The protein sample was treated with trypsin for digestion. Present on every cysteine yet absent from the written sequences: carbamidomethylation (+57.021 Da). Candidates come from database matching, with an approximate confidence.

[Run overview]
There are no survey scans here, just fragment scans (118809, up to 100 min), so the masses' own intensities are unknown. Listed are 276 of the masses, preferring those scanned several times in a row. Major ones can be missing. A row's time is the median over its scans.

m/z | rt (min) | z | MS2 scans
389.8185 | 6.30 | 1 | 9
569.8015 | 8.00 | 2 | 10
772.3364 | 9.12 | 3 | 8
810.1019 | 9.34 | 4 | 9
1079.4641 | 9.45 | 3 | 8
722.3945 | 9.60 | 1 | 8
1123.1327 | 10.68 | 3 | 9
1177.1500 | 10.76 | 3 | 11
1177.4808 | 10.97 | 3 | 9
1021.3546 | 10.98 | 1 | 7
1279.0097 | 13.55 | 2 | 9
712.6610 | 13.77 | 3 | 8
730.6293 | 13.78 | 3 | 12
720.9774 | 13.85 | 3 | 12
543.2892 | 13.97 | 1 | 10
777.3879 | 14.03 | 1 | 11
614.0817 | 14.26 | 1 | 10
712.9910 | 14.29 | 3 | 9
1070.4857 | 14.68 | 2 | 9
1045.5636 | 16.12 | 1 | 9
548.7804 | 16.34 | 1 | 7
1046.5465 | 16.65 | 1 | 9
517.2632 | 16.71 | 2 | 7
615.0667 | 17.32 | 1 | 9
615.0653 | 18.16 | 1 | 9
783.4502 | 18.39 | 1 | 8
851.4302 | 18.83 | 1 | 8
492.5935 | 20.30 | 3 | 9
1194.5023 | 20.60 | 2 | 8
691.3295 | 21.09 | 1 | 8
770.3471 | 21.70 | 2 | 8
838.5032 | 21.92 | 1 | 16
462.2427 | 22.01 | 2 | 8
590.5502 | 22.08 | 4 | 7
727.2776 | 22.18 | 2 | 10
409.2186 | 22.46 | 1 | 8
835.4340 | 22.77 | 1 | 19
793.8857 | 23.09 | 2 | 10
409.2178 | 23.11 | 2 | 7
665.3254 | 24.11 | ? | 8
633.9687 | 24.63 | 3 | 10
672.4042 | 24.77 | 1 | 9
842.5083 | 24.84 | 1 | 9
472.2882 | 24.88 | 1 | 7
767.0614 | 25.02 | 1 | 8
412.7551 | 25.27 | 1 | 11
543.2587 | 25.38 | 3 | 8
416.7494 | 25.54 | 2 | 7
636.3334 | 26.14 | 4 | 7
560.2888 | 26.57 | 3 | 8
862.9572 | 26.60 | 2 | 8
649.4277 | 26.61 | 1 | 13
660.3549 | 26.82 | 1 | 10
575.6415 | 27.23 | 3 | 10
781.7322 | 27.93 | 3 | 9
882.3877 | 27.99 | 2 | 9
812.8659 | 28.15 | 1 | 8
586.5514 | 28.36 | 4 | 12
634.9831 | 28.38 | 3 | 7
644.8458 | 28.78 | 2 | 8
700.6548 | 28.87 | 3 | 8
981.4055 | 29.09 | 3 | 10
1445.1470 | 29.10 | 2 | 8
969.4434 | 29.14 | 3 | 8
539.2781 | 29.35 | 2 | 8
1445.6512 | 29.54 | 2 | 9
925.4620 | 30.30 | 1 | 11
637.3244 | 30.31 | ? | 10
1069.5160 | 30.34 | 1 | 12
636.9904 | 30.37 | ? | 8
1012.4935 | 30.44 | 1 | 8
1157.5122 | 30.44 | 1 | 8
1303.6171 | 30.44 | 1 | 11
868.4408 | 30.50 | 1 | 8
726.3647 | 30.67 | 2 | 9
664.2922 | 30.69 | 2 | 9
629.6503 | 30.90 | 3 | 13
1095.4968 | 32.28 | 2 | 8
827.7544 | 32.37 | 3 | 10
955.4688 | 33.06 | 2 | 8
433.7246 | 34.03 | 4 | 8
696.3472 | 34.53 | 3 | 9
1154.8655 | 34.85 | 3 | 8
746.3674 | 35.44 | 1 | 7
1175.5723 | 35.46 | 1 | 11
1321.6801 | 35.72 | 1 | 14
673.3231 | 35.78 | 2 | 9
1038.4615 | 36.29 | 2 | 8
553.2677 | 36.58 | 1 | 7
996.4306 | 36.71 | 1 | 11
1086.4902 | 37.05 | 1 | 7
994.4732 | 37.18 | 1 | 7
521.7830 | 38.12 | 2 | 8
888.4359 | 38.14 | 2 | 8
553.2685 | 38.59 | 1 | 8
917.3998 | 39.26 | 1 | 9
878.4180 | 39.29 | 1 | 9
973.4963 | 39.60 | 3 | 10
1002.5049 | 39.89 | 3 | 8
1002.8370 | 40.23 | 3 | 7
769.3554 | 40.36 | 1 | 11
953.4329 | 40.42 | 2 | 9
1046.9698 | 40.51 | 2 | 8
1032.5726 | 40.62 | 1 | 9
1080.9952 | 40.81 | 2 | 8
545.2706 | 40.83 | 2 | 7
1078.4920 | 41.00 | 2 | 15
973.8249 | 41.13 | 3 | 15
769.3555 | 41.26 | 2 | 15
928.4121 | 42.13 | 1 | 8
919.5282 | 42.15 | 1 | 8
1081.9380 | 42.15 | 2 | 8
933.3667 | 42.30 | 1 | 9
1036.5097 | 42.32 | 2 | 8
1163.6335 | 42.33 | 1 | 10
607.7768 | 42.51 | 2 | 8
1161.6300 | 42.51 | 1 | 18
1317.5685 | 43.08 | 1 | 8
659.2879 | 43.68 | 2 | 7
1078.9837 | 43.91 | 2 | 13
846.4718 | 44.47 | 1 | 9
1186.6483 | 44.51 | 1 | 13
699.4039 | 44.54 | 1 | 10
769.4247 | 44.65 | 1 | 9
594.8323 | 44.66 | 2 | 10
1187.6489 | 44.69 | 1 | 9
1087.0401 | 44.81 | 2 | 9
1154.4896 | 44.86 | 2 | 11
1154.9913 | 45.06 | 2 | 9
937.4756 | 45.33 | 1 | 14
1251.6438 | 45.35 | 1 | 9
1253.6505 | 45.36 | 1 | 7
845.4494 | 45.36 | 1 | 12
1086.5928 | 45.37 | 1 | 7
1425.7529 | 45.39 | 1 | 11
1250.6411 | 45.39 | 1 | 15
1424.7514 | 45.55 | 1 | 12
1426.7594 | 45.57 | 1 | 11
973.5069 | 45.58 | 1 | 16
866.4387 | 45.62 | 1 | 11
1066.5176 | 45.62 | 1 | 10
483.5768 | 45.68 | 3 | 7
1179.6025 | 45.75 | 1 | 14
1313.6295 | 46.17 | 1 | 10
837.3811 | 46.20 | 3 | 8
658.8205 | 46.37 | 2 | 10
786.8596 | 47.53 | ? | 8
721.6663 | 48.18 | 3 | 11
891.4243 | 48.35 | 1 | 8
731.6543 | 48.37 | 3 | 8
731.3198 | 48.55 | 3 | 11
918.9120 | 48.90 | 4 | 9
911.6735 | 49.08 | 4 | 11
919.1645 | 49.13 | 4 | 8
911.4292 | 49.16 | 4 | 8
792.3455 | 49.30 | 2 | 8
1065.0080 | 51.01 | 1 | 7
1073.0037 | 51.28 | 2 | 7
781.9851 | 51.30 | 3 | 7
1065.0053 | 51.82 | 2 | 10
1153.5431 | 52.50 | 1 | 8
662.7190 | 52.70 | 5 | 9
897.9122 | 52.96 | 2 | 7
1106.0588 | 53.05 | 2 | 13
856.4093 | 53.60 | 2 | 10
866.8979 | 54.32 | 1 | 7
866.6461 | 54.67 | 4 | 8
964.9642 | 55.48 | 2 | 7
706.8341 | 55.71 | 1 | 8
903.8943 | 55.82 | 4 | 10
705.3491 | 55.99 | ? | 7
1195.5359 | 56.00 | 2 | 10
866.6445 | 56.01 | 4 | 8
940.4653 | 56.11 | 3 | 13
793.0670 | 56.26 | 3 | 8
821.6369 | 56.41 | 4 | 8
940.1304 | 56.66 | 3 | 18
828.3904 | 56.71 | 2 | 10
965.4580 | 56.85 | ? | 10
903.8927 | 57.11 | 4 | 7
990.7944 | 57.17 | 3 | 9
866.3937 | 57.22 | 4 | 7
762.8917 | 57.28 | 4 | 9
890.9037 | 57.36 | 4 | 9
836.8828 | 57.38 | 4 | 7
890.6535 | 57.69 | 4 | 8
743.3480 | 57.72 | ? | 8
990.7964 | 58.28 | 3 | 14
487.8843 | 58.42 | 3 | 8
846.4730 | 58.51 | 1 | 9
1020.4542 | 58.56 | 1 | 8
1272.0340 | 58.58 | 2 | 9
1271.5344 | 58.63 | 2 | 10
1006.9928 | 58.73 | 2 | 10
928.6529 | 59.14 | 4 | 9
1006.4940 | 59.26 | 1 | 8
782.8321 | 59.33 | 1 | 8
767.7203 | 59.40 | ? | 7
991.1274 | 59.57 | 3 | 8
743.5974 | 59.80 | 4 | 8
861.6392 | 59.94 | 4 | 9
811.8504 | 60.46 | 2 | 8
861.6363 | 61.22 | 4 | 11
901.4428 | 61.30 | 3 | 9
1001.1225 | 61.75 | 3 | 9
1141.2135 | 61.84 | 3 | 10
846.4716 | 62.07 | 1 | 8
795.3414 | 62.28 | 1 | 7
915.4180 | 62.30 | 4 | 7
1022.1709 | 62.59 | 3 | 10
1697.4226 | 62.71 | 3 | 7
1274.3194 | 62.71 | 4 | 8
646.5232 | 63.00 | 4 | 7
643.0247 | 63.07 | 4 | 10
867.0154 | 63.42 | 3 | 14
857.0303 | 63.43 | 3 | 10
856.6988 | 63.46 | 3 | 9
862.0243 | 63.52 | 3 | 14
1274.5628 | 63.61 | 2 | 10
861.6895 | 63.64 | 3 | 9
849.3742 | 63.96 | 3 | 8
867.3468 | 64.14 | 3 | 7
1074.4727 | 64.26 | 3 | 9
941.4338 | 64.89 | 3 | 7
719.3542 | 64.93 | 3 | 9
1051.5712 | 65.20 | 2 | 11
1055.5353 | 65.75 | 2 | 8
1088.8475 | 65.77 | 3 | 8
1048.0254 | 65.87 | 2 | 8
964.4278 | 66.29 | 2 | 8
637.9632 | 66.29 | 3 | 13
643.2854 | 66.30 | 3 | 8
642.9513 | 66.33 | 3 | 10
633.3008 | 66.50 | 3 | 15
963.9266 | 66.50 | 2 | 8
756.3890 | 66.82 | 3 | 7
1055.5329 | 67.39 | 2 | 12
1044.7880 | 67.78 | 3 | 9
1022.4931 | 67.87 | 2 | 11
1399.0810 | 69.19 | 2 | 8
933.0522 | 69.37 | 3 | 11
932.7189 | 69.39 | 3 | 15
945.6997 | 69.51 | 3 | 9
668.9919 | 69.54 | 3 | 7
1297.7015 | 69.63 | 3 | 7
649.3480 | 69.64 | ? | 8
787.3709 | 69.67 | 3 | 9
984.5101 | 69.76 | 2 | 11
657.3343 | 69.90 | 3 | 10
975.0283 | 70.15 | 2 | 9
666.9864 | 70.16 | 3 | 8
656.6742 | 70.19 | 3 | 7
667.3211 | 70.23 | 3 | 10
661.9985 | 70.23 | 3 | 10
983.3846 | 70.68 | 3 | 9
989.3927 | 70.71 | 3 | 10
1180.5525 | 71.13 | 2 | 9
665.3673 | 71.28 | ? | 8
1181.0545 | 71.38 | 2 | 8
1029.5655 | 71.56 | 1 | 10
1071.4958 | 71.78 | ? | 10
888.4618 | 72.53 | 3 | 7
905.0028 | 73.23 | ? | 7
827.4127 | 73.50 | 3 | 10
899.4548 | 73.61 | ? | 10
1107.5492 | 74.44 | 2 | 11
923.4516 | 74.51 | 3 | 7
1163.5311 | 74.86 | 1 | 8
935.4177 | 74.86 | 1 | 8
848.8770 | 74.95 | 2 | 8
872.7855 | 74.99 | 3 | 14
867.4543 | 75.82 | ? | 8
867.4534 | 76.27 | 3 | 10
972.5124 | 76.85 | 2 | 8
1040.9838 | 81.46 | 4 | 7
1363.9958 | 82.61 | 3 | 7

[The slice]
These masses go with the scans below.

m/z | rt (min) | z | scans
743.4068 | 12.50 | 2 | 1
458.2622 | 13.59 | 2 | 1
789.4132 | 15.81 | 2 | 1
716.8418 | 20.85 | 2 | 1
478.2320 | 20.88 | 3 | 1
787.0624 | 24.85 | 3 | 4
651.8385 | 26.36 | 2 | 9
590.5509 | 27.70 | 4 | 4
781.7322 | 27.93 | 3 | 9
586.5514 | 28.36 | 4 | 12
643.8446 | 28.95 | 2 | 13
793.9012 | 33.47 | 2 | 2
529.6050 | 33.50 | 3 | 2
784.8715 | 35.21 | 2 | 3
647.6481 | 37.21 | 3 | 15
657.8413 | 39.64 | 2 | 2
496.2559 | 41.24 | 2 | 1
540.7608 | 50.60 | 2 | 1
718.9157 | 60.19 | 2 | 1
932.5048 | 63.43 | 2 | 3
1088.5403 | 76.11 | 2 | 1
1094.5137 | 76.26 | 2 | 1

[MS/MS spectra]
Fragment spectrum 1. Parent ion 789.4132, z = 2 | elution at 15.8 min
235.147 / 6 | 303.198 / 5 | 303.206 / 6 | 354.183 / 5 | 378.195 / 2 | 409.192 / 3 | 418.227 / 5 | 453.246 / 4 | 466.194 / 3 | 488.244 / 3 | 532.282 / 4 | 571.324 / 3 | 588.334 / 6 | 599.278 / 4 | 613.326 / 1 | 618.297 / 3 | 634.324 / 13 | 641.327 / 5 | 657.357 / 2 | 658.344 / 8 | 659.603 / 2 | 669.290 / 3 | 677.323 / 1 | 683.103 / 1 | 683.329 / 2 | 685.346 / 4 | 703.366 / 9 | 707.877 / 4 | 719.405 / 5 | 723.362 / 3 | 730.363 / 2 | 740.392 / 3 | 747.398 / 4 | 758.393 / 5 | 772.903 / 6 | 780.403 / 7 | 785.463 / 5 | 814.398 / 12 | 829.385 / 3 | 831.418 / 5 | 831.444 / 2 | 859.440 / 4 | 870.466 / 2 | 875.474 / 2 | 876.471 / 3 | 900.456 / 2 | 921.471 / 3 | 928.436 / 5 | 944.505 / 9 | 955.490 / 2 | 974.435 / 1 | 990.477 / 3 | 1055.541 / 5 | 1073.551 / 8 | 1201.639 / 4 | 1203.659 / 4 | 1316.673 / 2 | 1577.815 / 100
Hits:
1) YVNKEIQN[Deamidated]AVN[Deamidated]GVK | near certain
Interpreted peaks: 1577.82 [prec], 634.32 [b5], 814.40 [y8-NH3], 944.51 [y9], 703.37 [y7], 658.34 [y12++], 1073.55 [y10], 780.40 [prec-H2O++], 588.33 [y6], 303.21 [y3], 235.15 [a2], 831.42 [y8], 719.41 [a6], 418.23 [y4], 1055.54 [y10-H2O], 707.88 [y13++], 747.40 [b6], 1201.64 [y11], 990.48 [b8], 876.47 [b7 M+1], 488.24 [b4-NH3], 875.47 [b7], 730.36 [b6-NH3]

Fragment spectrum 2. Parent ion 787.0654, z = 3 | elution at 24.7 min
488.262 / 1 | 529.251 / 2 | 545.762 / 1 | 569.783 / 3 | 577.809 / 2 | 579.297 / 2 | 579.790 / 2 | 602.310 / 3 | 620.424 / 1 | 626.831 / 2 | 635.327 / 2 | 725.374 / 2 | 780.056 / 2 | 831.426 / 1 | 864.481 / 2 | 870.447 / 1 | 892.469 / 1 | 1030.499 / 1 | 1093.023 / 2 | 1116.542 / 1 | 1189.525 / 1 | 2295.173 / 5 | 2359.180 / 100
Hits:
1) GQPREPQVYTLPPSREEM[Oxidation]TK | long shot
2) GQPREPQVYTLPP[Oxidation]SREEMTK | long shot
3) GQPREPQVYTLP[Oxidation]PSREEMTK | long shot
Interpreted peaks (best match): 2359.18 [prec], 569.78 [b10-H2O++], 602.31 [y10++], 635.33 [b11++], 626.83 [b11-NH3++], 892.47 [b8], 545.76 [y9++], 1030.50 [y17-NH3++]

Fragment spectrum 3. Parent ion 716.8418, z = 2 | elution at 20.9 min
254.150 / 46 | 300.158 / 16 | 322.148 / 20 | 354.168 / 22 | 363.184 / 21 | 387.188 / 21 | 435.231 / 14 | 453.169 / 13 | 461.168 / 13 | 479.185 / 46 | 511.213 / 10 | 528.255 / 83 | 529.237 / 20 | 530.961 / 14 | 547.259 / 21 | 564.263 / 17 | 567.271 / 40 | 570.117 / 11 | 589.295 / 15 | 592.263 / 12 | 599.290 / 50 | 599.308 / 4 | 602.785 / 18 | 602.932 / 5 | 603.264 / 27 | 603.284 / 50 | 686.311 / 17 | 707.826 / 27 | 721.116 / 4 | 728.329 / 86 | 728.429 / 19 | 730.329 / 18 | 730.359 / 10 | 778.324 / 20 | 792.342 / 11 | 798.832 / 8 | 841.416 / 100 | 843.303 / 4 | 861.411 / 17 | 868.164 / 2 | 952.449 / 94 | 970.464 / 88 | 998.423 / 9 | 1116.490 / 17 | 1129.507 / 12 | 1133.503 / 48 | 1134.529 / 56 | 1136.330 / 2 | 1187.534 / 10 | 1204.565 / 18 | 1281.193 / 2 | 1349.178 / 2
Hits:
1) LDAYEIEASHER | near certain
Interpreted peaks: 841.42 [y7], 952.45 [y8-H2O], 970.46 [y8], 728.33 [y6], 528.26 [y4], 599.29 [y5], 567.27 [y9++], 707.83 [prec-H2O++], 602.79 [y10++], 1204.57 [y10], 1116.49 [y9-NH3], 300.16 [b3], 592.26 [b5], 1129.51 [b10], 1187.53 [y10-NH3]

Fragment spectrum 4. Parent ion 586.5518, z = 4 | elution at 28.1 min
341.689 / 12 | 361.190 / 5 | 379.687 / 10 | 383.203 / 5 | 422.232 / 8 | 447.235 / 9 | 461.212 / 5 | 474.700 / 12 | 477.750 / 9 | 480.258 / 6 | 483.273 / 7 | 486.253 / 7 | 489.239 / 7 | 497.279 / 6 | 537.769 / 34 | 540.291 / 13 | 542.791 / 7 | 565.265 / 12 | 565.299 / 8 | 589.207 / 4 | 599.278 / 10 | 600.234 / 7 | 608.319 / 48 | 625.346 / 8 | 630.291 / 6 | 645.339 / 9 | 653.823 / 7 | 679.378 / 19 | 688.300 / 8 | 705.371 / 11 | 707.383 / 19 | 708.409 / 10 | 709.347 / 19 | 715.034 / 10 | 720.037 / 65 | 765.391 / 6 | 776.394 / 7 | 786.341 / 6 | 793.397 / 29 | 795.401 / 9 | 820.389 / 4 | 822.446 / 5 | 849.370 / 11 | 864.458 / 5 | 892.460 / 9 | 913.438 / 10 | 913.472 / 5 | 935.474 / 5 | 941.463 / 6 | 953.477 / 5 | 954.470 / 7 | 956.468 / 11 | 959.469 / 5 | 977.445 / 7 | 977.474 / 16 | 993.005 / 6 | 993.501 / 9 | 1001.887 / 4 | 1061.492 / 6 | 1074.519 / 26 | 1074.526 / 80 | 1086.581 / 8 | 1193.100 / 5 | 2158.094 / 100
Hits:
1) GQPREPQVYTLPPSREEMTK | very likely
Interpreted peaks: 2158.09 [y18], 1074.53 [y9], 720.04 [y18+++], 608.32 [PREPQ internal], 537.77 [y9++], 793.40 [b7], 707.38 [PREPQV internal], 977.47 [y8], 599.28 [PSREE internal], 892.46 [b8], 489.24 [y8++], 480.26 [PREP internal], 361.19 [y3-H2O], 383.20 [PRE internal], 959.47 [y8-H2O]

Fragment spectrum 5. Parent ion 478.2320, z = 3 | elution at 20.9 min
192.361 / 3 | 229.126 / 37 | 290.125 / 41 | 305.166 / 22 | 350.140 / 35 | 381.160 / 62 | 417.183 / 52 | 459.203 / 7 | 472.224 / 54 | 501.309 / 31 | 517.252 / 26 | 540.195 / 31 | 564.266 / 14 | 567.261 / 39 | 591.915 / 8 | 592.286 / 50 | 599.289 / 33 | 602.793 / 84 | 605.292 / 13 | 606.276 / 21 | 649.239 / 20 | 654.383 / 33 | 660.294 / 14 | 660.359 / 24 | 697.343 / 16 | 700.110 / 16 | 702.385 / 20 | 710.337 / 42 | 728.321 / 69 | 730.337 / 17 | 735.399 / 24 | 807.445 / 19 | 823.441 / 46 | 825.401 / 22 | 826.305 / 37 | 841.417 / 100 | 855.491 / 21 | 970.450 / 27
Same neutral mass as scan 3, at another charge and at about the same time. Recurring here: that scan's y5, y6, y7, y8, y9++ and y10++.
Hits:
1) LDAYEIEASHER | near certain
Interpreted peaks: 841.42 [y7], 602.79 [y10++], 728.32 [y6], 472.22 [prec-H2O+++], 567.26 [y9++], 599.29 [y5], 970.45 [y8], 660.29 [y11++]

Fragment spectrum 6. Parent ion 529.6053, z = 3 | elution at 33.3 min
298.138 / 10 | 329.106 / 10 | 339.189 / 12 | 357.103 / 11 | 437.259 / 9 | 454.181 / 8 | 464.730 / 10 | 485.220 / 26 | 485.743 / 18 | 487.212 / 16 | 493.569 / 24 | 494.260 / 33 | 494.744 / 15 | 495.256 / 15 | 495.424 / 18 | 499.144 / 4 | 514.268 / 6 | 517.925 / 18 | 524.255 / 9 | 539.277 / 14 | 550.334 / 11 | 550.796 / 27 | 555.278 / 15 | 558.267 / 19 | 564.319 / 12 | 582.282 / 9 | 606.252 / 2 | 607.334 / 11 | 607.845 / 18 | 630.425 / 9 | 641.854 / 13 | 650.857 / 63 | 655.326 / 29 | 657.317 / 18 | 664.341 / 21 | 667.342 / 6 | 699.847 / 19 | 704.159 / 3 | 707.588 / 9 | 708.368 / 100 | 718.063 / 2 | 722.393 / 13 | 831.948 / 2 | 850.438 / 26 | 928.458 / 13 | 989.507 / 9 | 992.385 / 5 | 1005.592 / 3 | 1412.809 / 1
Hits:
1) GNDSLIHQGDLVYR | near certain
Interpreted peaks: 708.37 [y12++], 650.86 [y11++], 494.26 [y8++], 550.80 [y9++], 850.44 [y7], 699.85 [y12-NH3++], 485.74 [y8-NH3++], 487.21 [b5], 722.39 [y6], 641.85 [y11-H2O++], 357.10 [b4-NH3], 550.33 [y4], 607.33 [y10++], 582.28 [b6-H2O], 437.26 [y3]

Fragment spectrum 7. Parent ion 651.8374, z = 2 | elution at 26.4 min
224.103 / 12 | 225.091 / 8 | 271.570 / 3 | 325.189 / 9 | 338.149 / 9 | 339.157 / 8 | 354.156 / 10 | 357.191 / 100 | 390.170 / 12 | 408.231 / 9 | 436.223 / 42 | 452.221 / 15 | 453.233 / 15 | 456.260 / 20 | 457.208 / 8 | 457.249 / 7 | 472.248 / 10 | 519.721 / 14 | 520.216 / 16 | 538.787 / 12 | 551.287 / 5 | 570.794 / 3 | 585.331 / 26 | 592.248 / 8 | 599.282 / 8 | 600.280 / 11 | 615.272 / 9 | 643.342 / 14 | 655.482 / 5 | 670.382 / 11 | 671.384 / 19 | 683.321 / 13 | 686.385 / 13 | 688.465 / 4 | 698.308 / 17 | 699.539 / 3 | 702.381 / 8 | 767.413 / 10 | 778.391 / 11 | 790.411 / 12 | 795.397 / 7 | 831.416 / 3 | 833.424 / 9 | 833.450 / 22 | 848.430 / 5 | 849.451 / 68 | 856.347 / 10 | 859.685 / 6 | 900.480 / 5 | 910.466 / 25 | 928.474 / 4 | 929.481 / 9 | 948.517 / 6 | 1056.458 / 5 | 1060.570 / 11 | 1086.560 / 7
Hits:
1) EPQVYTLPP[Oxidation]SR | toss-up
2) EPQVYTLP[Oxidation]PSR | long shot
Interpreted peaks (best match): 357.19 [y3-H2O], 849.45 [y7], 436.22 [b4-H2O], 585.33 [y5], 910.47 [b8-H2O], 686.39 [y6], 538.79 [y9++], 472.25 [y4], 702.38 [PQVYTL internal], 599.28 [b5-H2O], 948.52 [y8], 900.48 [a8], 928.47 [b8], 831.42 [b7]

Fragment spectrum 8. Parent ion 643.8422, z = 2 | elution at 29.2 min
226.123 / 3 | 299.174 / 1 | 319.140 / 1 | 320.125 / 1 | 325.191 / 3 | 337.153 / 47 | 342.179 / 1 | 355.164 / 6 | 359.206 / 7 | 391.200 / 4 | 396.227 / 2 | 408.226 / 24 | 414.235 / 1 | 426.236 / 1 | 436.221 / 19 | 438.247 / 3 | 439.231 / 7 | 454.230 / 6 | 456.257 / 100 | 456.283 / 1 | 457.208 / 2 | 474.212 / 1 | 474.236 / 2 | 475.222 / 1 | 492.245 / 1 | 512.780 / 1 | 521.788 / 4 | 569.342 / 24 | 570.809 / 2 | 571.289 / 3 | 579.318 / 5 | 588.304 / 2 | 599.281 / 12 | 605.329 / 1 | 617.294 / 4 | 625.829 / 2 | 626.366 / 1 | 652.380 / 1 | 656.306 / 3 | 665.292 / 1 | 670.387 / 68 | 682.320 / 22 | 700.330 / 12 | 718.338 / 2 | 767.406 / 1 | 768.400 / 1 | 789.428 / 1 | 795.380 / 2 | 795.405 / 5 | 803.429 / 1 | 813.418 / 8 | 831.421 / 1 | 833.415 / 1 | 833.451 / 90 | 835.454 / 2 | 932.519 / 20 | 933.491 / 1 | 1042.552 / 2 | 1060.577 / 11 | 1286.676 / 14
Hits:
1) EPQVYTLPPSR | near certain
Interpreted peaks: 456.26 [y4], 833.45 [y7], 670.39 [y6], 337.15 [b3-H2O], 569.34 [y5], 408.23 [y7-H2O++], 932.52 [y8], 436.22 [b4-H2O], 1286.68 [prec], 599.28 [b5-H2O], 700.33 [b6-H2O], 1060.58 [y9], 813.42 [b7-H2O], 439.23 [y4-NH3], 359.21 [y3], 454.23 [b4], 355.16 [b3], 579.32 [y10++], 617.29 [b5], 521.79 [y9-H2O++], 391.20 [QVY internal], 438.25 [y4-H2O], 570.81 [y10-NH3++], 718.34 [b6], 426.24 [a4], 342.18 [y3-NH3], 803.43 [a7], 492.25 [QVYT internal], 831.42 [b7], 652.38 [y6-H2O]

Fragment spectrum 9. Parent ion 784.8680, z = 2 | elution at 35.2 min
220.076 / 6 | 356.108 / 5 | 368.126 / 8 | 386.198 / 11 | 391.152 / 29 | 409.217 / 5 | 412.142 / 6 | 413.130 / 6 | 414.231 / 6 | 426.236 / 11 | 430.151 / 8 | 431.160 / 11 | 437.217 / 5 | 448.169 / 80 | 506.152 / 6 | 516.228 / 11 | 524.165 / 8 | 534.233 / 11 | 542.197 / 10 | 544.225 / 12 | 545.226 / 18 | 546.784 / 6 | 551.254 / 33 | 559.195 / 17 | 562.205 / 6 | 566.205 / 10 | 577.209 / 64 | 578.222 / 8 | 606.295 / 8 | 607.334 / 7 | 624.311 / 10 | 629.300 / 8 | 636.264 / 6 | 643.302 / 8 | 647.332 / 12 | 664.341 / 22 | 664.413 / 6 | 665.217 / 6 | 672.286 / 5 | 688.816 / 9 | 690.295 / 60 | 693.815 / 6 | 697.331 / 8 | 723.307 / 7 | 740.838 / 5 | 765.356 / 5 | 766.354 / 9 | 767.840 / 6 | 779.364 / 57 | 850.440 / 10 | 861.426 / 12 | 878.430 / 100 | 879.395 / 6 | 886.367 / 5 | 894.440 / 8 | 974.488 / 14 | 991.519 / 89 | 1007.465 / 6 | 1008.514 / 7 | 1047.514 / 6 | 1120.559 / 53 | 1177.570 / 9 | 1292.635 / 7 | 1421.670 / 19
Hits: unknown

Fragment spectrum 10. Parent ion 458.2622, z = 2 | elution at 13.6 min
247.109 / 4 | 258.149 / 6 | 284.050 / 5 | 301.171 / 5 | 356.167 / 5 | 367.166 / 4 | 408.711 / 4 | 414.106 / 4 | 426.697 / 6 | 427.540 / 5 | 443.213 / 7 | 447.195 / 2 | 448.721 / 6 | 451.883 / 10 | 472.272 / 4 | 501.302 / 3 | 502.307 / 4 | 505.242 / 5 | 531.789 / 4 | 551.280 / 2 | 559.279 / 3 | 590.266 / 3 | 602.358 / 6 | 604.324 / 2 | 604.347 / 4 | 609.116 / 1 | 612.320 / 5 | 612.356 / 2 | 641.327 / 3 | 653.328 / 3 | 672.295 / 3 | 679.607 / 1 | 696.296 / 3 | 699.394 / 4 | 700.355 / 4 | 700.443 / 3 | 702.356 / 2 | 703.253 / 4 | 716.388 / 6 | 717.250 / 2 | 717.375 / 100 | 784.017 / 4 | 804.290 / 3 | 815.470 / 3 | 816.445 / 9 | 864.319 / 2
Hits:
1) VVN[Deamidated]TGSPIK | near certain
Interpreted peaks: 717.38 [y7], 816.45 [y8], 602.36 [y6], 700.36 [y7-NH3], 559.28 [b6], 501.30 [y5]

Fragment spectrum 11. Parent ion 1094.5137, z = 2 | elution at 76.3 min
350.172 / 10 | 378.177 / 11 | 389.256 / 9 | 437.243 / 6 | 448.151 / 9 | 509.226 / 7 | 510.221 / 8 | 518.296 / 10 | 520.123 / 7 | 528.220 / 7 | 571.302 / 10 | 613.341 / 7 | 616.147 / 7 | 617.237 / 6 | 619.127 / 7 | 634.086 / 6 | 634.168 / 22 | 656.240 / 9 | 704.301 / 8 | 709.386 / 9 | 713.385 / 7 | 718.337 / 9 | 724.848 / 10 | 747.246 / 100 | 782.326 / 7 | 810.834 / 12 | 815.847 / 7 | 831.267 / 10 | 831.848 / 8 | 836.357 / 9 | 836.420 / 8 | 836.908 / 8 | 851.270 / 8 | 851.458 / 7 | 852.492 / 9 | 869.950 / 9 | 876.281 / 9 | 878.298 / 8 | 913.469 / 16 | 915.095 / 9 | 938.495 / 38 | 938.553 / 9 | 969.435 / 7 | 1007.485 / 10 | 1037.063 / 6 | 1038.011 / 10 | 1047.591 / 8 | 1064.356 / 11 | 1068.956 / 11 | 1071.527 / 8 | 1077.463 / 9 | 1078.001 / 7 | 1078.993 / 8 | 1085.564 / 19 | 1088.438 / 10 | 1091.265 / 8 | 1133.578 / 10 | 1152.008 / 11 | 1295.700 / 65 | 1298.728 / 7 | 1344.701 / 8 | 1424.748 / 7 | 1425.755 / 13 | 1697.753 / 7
Hits:
1) CCESNLEPLFSGYIETLR | very likely
Interpreted peaks: 747.25 [b6-NH3], 1295.70 [y11], 938.50 [y8], 634.17 [b5-NH3], 1085.56 [y9], 518.30 [y4], 869.95 [y15++], 876.28 [b7-NH3], 389.26 [y3], 851.46 [y7], 1424.75 [y12]

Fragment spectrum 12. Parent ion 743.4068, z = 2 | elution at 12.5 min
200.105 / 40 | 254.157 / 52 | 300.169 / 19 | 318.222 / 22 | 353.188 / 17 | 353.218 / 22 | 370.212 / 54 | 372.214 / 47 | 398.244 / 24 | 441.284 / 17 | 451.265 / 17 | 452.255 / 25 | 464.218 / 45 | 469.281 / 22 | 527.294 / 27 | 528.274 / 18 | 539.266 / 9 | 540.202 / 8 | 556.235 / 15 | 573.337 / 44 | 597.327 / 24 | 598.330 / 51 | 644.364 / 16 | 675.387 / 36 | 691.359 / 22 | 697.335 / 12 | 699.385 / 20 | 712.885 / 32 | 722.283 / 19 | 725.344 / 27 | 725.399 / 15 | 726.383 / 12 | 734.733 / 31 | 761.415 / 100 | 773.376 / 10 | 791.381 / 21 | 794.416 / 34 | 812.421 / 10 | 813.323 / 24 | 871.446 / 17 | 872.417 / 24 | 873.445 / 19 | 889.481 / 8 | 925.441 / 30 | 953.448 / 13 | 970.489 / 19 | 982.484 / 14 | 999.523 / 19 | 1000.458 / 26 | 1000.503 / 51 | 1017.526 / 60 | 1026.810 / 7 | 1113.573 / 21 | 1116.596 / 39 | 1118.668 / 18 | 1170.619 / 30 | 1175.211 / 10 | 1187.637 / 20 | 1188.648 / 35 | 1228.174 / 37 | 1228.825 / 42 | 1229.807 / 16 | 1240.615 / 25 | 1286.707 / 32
Hits:
1) AQVAVQQSTQQAVK | near certain
Interpreted peaks: 761.42 [y7], 1017.53 [y9], 370.21 [b4], 1000.50 [y9-NH3], 573.34 [y5], 200.11 [b2], 1116.60 [y10], 794.42 [b8-H2O], 1286.71 [y12], 1170.62 [y11-NH3], 1240.62 [b12], 452.26 [b5-NH3], 597.33 [b6], 469.28 [b5], 699.39 [y13-NH3++], 1187.64 [y11], 999.52 [y9-H2O], 353.19 [b4-NH3], 451.27 [b5-H2O], 871.45 [y8-H2O], 441.28 [a5], 725.40 [b7], 812.42 [b8], 889.48 [y8]

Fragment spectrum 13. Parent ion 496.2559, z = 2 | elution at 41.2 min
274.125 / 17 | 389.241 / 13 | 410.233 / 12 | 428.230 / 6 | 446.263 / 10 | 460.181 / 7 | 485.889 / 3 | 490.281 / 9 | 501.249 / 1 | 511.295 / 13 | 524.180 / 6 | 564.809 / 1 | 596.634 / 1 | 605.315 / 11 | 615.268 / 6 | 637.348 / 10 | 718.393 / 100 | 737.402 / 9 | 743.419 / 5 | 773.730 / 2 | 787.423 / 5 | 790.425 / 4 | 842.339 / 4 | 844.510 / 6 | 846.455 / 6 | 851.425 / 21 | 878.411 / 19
Hits:
1) LCLN[Deamidated]AMIR | very likely
Interpreted peaks: 718.39 [y6], 878.41 [y7], 274.13 [b2], 605.32 [y5], 490.28 [y4]

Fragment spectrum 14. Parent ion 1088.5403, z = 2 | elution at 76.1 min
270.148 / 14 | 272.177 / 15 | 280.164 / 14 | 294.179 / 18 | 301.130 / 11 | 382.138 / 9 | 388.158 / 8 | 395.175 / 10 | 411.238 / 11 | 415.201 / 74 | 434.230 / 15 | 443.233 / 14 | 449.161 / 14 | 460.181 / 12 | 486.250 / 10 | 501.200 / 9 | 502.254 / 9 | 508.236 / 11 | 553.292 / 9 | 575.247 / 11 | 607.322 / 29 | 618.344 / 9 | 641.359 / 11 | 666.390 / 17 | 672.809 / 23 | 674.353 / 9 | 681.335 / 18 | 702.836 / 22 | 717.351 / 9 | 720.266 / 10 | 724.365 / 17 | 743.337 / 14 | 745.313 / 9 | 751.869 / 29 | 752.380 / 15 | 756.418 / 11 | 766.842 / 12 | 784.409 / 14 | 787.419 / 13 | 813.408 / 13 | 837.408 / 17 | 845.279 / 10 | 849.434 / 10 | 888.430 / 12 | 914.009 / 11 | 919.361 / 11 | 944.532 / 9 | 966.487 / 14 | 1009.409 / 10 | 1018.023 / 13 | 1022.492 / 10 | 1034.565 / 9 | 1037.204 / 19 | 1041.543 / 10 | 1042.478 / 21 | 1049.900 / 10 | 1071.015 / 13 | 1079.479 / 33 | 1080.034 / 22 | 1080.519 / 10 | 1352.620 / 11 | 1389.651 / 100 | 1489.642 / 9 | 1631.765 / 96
Hits:
1) DAAHLVNQDDPNVLEIWNL | likely
Interpreted peaks: 1389.65 [b13], 1631.77 [b15], 415.20 [y3-NH3], 1079.48 [b10], 751.87 [b14++], 607.32 [b6], 1080.03 [prec-NH3++], 395.18 [b4], 849.43 [b8], 674.35 [y5]

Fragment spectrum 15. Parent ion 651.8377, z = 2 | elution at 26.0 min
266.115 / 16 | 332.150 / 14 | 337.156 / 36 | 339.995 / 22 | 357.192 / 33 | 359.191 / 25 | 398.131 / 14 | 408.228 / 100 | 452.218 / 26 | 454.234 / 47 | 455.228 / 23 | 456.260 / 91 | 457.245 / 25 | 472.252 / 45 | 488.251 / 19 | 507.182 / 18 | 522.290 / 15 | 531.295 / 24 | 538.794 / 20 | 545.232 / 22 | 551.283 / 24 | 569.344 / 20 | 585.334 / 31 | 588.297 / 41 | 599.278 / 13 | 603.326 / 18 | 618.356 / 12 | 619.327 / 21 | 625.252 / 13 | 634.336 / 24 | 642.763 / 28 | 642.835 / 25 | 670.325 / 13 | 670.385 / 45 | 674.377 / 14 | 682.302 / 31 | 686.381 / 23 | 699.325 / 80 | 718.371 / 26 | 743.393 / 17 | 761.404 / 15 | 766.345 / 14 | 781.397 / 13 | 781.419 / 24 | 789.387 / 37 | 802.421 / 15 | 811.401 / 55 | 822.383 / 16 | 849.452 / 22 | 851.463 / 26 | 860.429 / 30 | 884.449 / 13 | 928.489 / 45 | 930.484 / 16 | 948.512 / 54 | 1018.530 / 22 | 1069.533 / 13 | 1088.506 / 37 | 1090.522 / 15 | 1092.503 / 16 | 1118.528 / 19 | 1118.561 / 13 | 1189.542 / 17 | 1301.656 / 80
Hits:
1) EPQVYTLPP[Oxidation]SR | toss-up
2) EPQVYTLP[Oxidation]PSR | long shot
Interpreted peaks (best match): 948.51 [y8], 454.23 [b4], 472.25 [y4], 928.49 [b8], 337.16 [b3-H2O], 357.19 [y3-H2O], 585.33 [y5], 642.84 [prec-H2O++], 686.38 [y6], 455.23 [y4-NH3], 849.45 [y7], 538.79 [y9++], 488.25 [PQVY internal], 599.28 [b5-H2O]

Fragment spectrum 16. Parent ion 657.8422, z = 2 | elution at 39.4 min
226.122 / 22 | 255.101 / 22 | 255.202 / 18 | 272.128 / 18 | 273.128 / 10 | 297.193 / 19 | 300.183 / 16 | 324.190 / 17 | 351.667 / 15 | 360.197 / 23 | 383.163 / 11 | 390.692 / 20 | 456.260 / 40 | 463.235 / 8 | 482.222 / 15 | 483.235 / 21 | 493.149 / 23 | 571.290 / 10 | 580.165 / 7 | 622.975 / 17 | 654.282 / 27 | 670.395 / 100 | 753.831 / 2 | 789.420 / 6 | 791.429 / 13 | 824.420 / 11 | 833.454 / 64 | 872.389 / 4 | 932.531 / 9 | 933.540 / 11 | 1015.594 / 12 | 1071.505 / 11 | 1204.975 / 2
Relative to scan 8, this peptide measures about 28.00 Da heavier. Shared peaks include scan 8's y4, y6, y7 and y8. Shifted by that mass: that scan's b3 to 383.16, b4 to 482.22.
Hits:
1) [Formyl]-EPQVYTLPPSR | very likely
Interpreted peaks: 670.40 [y6], 833.45 [y7], 456.26 [y4], 255.10 [b2], 226.12 [PQ internal], 482.22 [b4], 933.54 [y8 M+1], 383.16 [b3], 932.53 [y8]

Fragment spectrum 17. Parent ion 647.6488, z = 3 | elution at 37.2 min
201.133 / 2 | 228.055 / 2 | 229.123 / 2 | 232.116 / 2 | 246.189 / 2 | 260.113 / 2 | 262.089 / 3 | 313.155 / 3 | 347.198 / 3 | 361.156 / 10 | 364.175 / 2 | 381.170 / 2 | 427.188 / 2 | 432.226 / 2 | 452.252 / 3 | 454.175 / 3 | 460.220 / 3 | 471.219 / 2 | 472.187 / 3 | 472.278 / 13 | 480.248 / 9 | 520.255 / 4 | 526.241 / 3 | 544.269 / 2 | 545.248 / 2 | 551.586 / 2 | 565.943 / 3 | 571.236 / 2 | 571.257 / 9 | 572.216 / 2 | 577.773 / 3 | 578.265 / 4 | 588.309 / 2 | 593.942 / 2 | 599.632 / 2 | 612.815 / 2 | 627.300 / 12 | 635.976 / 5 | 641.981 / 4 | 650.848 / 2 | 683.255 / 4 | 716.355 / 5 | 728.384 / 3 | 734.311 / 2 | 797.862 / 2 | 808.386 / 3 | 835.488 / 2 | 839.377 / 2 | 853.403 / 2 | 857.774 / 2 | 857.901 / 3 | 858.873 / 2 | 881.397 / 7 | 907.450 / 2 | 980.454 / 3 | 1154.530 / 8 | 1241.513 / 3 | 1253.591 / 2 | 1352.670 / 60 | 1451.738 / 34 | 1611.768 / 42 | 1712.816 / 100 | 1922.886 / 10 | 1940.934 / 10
Hits:
1) EVTCVVVDVSHEDPEVK | near certain
Interpreted peaks: 1712.82 [y15], 1352.67 [y12], 1611.77 [y14], 1451.74 [y13], 472.28 [y4], 627.30 [y11++], 361.16 [VTC internal], 1940.93 [prec], 571.26 [b5-H2O], 1154.53 [y10], 716.36 [y6], 520.26 [y9++], 641.98 [prec-NH3+++], 472.19 [b4-H2O], 460.22 [VTCV internal], 577.77 [y10++], 839.38 [b15-H2O++], 853.40 [y7], 1253.59 [y11], 797.86 [y14-NH3++]

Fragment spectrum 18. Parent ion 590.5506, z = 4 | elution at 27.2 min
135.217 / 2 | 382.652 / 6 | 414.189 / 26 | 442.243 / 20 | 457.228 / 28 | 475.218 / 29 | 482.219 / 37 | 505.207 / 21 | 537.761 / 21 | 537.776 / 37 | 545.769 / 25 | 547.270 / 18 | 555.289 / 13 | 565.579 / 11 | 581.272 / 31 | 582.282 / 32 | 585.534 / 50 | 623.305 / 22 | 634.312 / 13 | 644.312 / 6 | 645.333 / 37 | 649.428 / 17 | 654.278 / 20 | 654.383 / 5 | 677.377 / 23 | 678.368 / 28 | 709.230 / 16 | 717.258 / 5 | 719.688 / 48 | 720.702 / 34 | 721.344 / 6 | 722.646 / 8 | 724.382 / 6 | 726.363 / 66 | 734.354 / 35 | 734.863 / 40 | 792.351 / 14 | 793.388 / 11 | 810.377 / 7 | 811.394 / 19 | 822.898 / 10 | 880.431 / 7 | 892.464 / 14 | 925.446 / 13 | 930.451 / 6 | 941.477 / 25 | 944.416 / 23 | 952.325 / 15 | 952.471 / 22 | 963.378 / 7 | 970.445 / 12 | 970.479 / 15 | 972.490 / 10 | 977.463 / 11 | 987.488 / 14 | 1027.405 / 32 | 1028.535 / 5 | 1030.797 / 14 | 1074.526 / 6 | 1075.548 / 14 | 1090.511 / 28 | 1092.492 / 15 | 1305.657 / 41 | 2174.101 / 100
Hits: no reliable match

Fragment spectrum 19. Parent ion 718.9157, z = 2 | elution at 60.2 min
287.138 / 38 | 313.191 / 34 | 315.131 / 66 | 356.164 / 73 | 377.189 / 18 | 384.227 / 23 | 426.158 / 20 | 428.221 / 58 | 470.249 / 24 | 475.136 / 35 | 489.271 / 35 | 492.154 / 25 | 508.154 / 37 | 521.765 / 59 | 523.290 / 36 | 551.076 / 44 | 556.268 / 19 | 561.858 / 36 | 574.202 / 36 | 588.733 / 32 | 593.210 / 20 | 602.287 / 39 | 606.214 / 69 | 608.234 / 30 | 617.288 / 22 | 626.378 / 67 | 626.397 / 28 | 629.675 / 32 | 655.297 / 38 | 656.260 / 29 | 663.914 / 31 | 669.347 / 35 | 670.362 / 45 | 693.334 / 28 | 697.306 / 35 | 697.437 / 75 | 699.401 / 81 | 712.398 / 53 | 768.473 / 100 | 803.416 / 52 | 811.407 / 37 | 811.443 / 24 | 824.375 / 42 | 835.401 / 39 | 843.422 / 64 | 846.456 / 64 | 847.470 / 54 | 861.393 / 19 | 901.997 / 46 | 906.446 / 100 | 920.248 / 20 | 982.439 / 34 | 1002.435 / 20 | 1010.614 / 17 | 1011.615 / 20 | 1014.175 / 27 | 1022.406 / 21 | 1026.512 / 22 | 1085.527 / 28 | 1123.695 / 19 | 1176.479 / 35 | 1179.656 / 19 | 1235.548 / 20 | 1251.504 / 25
Hits:
1) GDAALQLAAPALAVR | very likely
Interpreted peaks: 768.47 [y8], 697.44 [y7], 315.13 [b4], 428.22 [b5], 287.14 [a4], 561.86 [y11++], 669.35 [b7], 626.40 [y6], 811.44 [b9], 556.27 [b6]

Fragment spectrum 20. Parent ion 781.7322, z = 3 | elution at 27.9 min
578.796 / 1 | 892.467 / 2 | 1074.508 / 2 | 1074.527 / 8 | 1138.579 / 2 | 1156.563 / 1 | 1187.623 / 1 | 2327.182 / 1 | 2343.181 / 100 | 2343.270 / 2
Hits:
1) GQPREPQVYTLPPSREEMTK | toss-up
Interpreted peaks: 2343.18 [prec], 1074.53 [y9], 1138.58 [b10-H2O], 892.47 [b8], 578.80 [b10++], 1187.62 [y10], 1156.56 [b10]

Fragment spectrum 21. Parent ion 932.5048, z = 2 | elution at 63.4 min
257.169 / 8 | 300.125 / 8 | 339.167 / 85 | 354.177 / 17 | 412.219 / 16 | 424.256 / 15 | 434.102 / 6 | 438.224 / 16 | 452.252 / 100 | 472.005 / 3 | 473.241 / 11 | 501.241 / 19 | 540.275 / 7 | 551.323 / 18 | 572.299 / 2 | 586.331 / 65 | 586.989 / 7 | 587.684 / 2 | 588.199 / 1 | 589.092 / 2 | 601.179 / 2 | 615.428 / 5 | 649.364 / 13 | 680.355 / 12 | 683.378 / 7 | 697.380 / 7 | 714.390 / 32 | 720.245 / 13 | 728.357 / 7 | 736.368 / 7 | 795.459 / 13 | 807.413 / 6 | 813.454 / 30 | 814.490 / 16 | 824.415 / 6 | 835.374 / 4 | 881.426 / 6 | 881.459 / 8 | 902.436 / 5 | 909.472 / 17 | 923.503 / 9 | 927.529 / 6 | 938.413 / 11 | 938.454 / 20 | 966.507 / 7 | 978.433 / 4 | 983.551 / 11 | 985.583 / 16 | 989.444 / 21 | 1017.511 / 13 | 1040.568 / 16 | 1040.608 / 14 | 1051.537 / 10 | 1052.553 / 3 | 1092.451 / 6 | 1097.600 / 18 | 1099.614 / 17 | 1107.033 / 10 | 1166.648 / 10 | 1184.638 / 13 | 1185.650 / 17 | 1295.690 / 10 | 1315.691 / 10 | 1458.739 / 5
Hits:
1) QPSQVGAGVGVAVAGTPRGR | likely
2) PQSQVGAGVGVAVAGTPRGR | long shot
Interpreted peaks (best match): 586.33 [y5], 714.39 [y7], 813.45 [y8], 1040.61 [y11], 795.46 [y8-H2O], 983.55 [y10], 1051.54 [b12], 923.50 [prec-H2O++], 881.46 [b10], 697.38 [y7-NH3], 540.28 [b5], 824.42 [b9], 1458.74 [b17-H2O]

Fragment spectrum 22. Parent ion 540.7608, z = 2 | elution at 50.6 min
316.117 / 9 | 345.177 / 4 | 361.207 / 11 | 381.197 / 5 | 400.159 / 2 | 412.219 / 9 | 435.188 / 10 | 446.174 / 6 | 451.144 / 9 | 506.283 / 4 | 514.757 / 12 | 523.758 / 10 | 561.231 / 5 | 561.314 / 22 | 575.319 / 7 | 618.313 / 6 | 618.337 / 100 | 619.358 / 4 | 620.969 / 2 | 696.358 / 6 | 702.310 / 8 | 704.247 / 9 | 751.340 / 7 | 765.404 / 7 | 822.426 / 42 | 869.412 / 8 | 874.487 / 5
Hits:
1) EEGFGSLWR | near certain
Interpreted peaks: 618.34 [y5], 822.43 [y7], 561.31 [y4], 316.12 [b3], 702.31 [b7-H2O], 765.40 [y6]

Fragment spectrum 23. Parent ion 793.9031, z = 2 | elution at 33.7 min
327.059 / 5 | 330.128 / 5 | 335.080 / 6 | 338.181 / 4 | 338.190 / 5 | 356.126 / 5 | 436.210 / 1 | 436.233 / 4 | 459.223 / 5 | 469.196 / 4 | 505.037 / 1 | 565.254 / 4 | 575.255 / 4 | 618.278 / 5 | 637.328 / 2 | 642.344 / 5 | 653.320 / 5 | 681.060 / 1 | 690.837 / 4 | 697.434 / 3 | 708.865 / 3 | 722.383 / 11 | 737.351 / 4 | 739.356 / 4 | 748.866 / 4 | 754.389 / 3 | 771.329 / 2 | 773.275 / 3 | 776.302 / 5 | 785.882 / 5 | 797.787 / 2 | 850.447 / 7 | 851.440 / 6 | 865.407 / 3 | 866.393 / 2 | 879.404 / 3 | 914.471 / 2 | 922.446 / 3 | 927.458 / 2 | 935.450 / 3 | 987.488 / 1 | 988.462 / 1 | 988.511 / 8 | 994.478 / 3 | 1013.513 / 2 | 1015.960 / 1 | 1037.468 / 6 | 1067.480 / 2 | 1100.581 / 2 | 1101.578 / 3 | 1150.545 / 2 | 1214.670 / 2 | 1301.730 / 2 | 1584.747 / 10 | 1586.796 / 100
Hits:
1) GNDSLIHQGDLVYR | near certain
Interpreted peaks: 1586.80 [prec], 722.38 [y6], 850.45 [y7], 1037.47 [b10], 356.13 [b4-H2O], 642.34 [y11-NH3++], 469.20 [b5-H2O], 338.18 [y2], 737.35 [b7], 865.41 [b8], 922.45 [b9], 1150.55 [b11], 1100.58 [y9], 987.49 [y8]

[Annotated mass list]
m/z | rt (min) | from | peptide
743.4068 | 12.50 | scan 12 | AQVAVQQSTQQAVK
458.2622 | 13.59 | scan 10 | VVN[Deamidated]TGSPIK
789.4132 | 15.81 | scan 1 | YVNKEIQN[Deamidated]AVN[Deamidated]GVK
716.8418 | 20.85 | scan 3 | LDAYEIEASHER
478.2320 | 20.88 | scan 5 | LDAYEIEASHER
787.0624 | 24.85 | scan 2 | GQPREPQVYTLPPSREEM[Oxidation]TK (only a guess)
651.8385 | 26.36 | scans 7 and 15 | EPQVYTLPP[Oxidation]SR (only a guess)
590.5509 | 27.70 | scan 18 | not assigned
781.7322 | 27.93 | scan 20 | GQPREPQVYTLPPSREEMTK (uncertain)
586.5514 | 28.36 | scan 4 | GQPREPQVYTLPPSREEMTK
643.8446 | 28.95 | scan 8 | EPQVYTLPPSR
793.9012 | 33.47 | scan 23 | GNDSLIHQGDLVYR
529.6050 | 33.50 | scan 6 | GNDSLIHQGDLVYR
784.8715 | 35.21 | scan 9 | not assigned
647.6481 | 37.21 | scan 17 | EVTCVVVDVSHEDPEVK
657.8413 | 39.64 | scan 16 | [Formyl]-EPQVYTLPPSR
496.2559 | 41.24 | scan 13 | LCLN[Deamidated]AMIR
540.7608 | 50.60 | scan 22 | EEGFGSLWR
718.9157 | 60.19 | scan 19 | GDAALQLAAPALAVR
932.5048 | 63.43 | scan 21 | QPSQVGAGVGVAVAGTPRGR (uncertain)
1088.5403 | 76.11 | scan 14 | DAAHLVNQDDPNVLEIWNL (uncertain)
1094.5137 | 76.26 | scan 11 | CCESNLEPLFSGYIETLR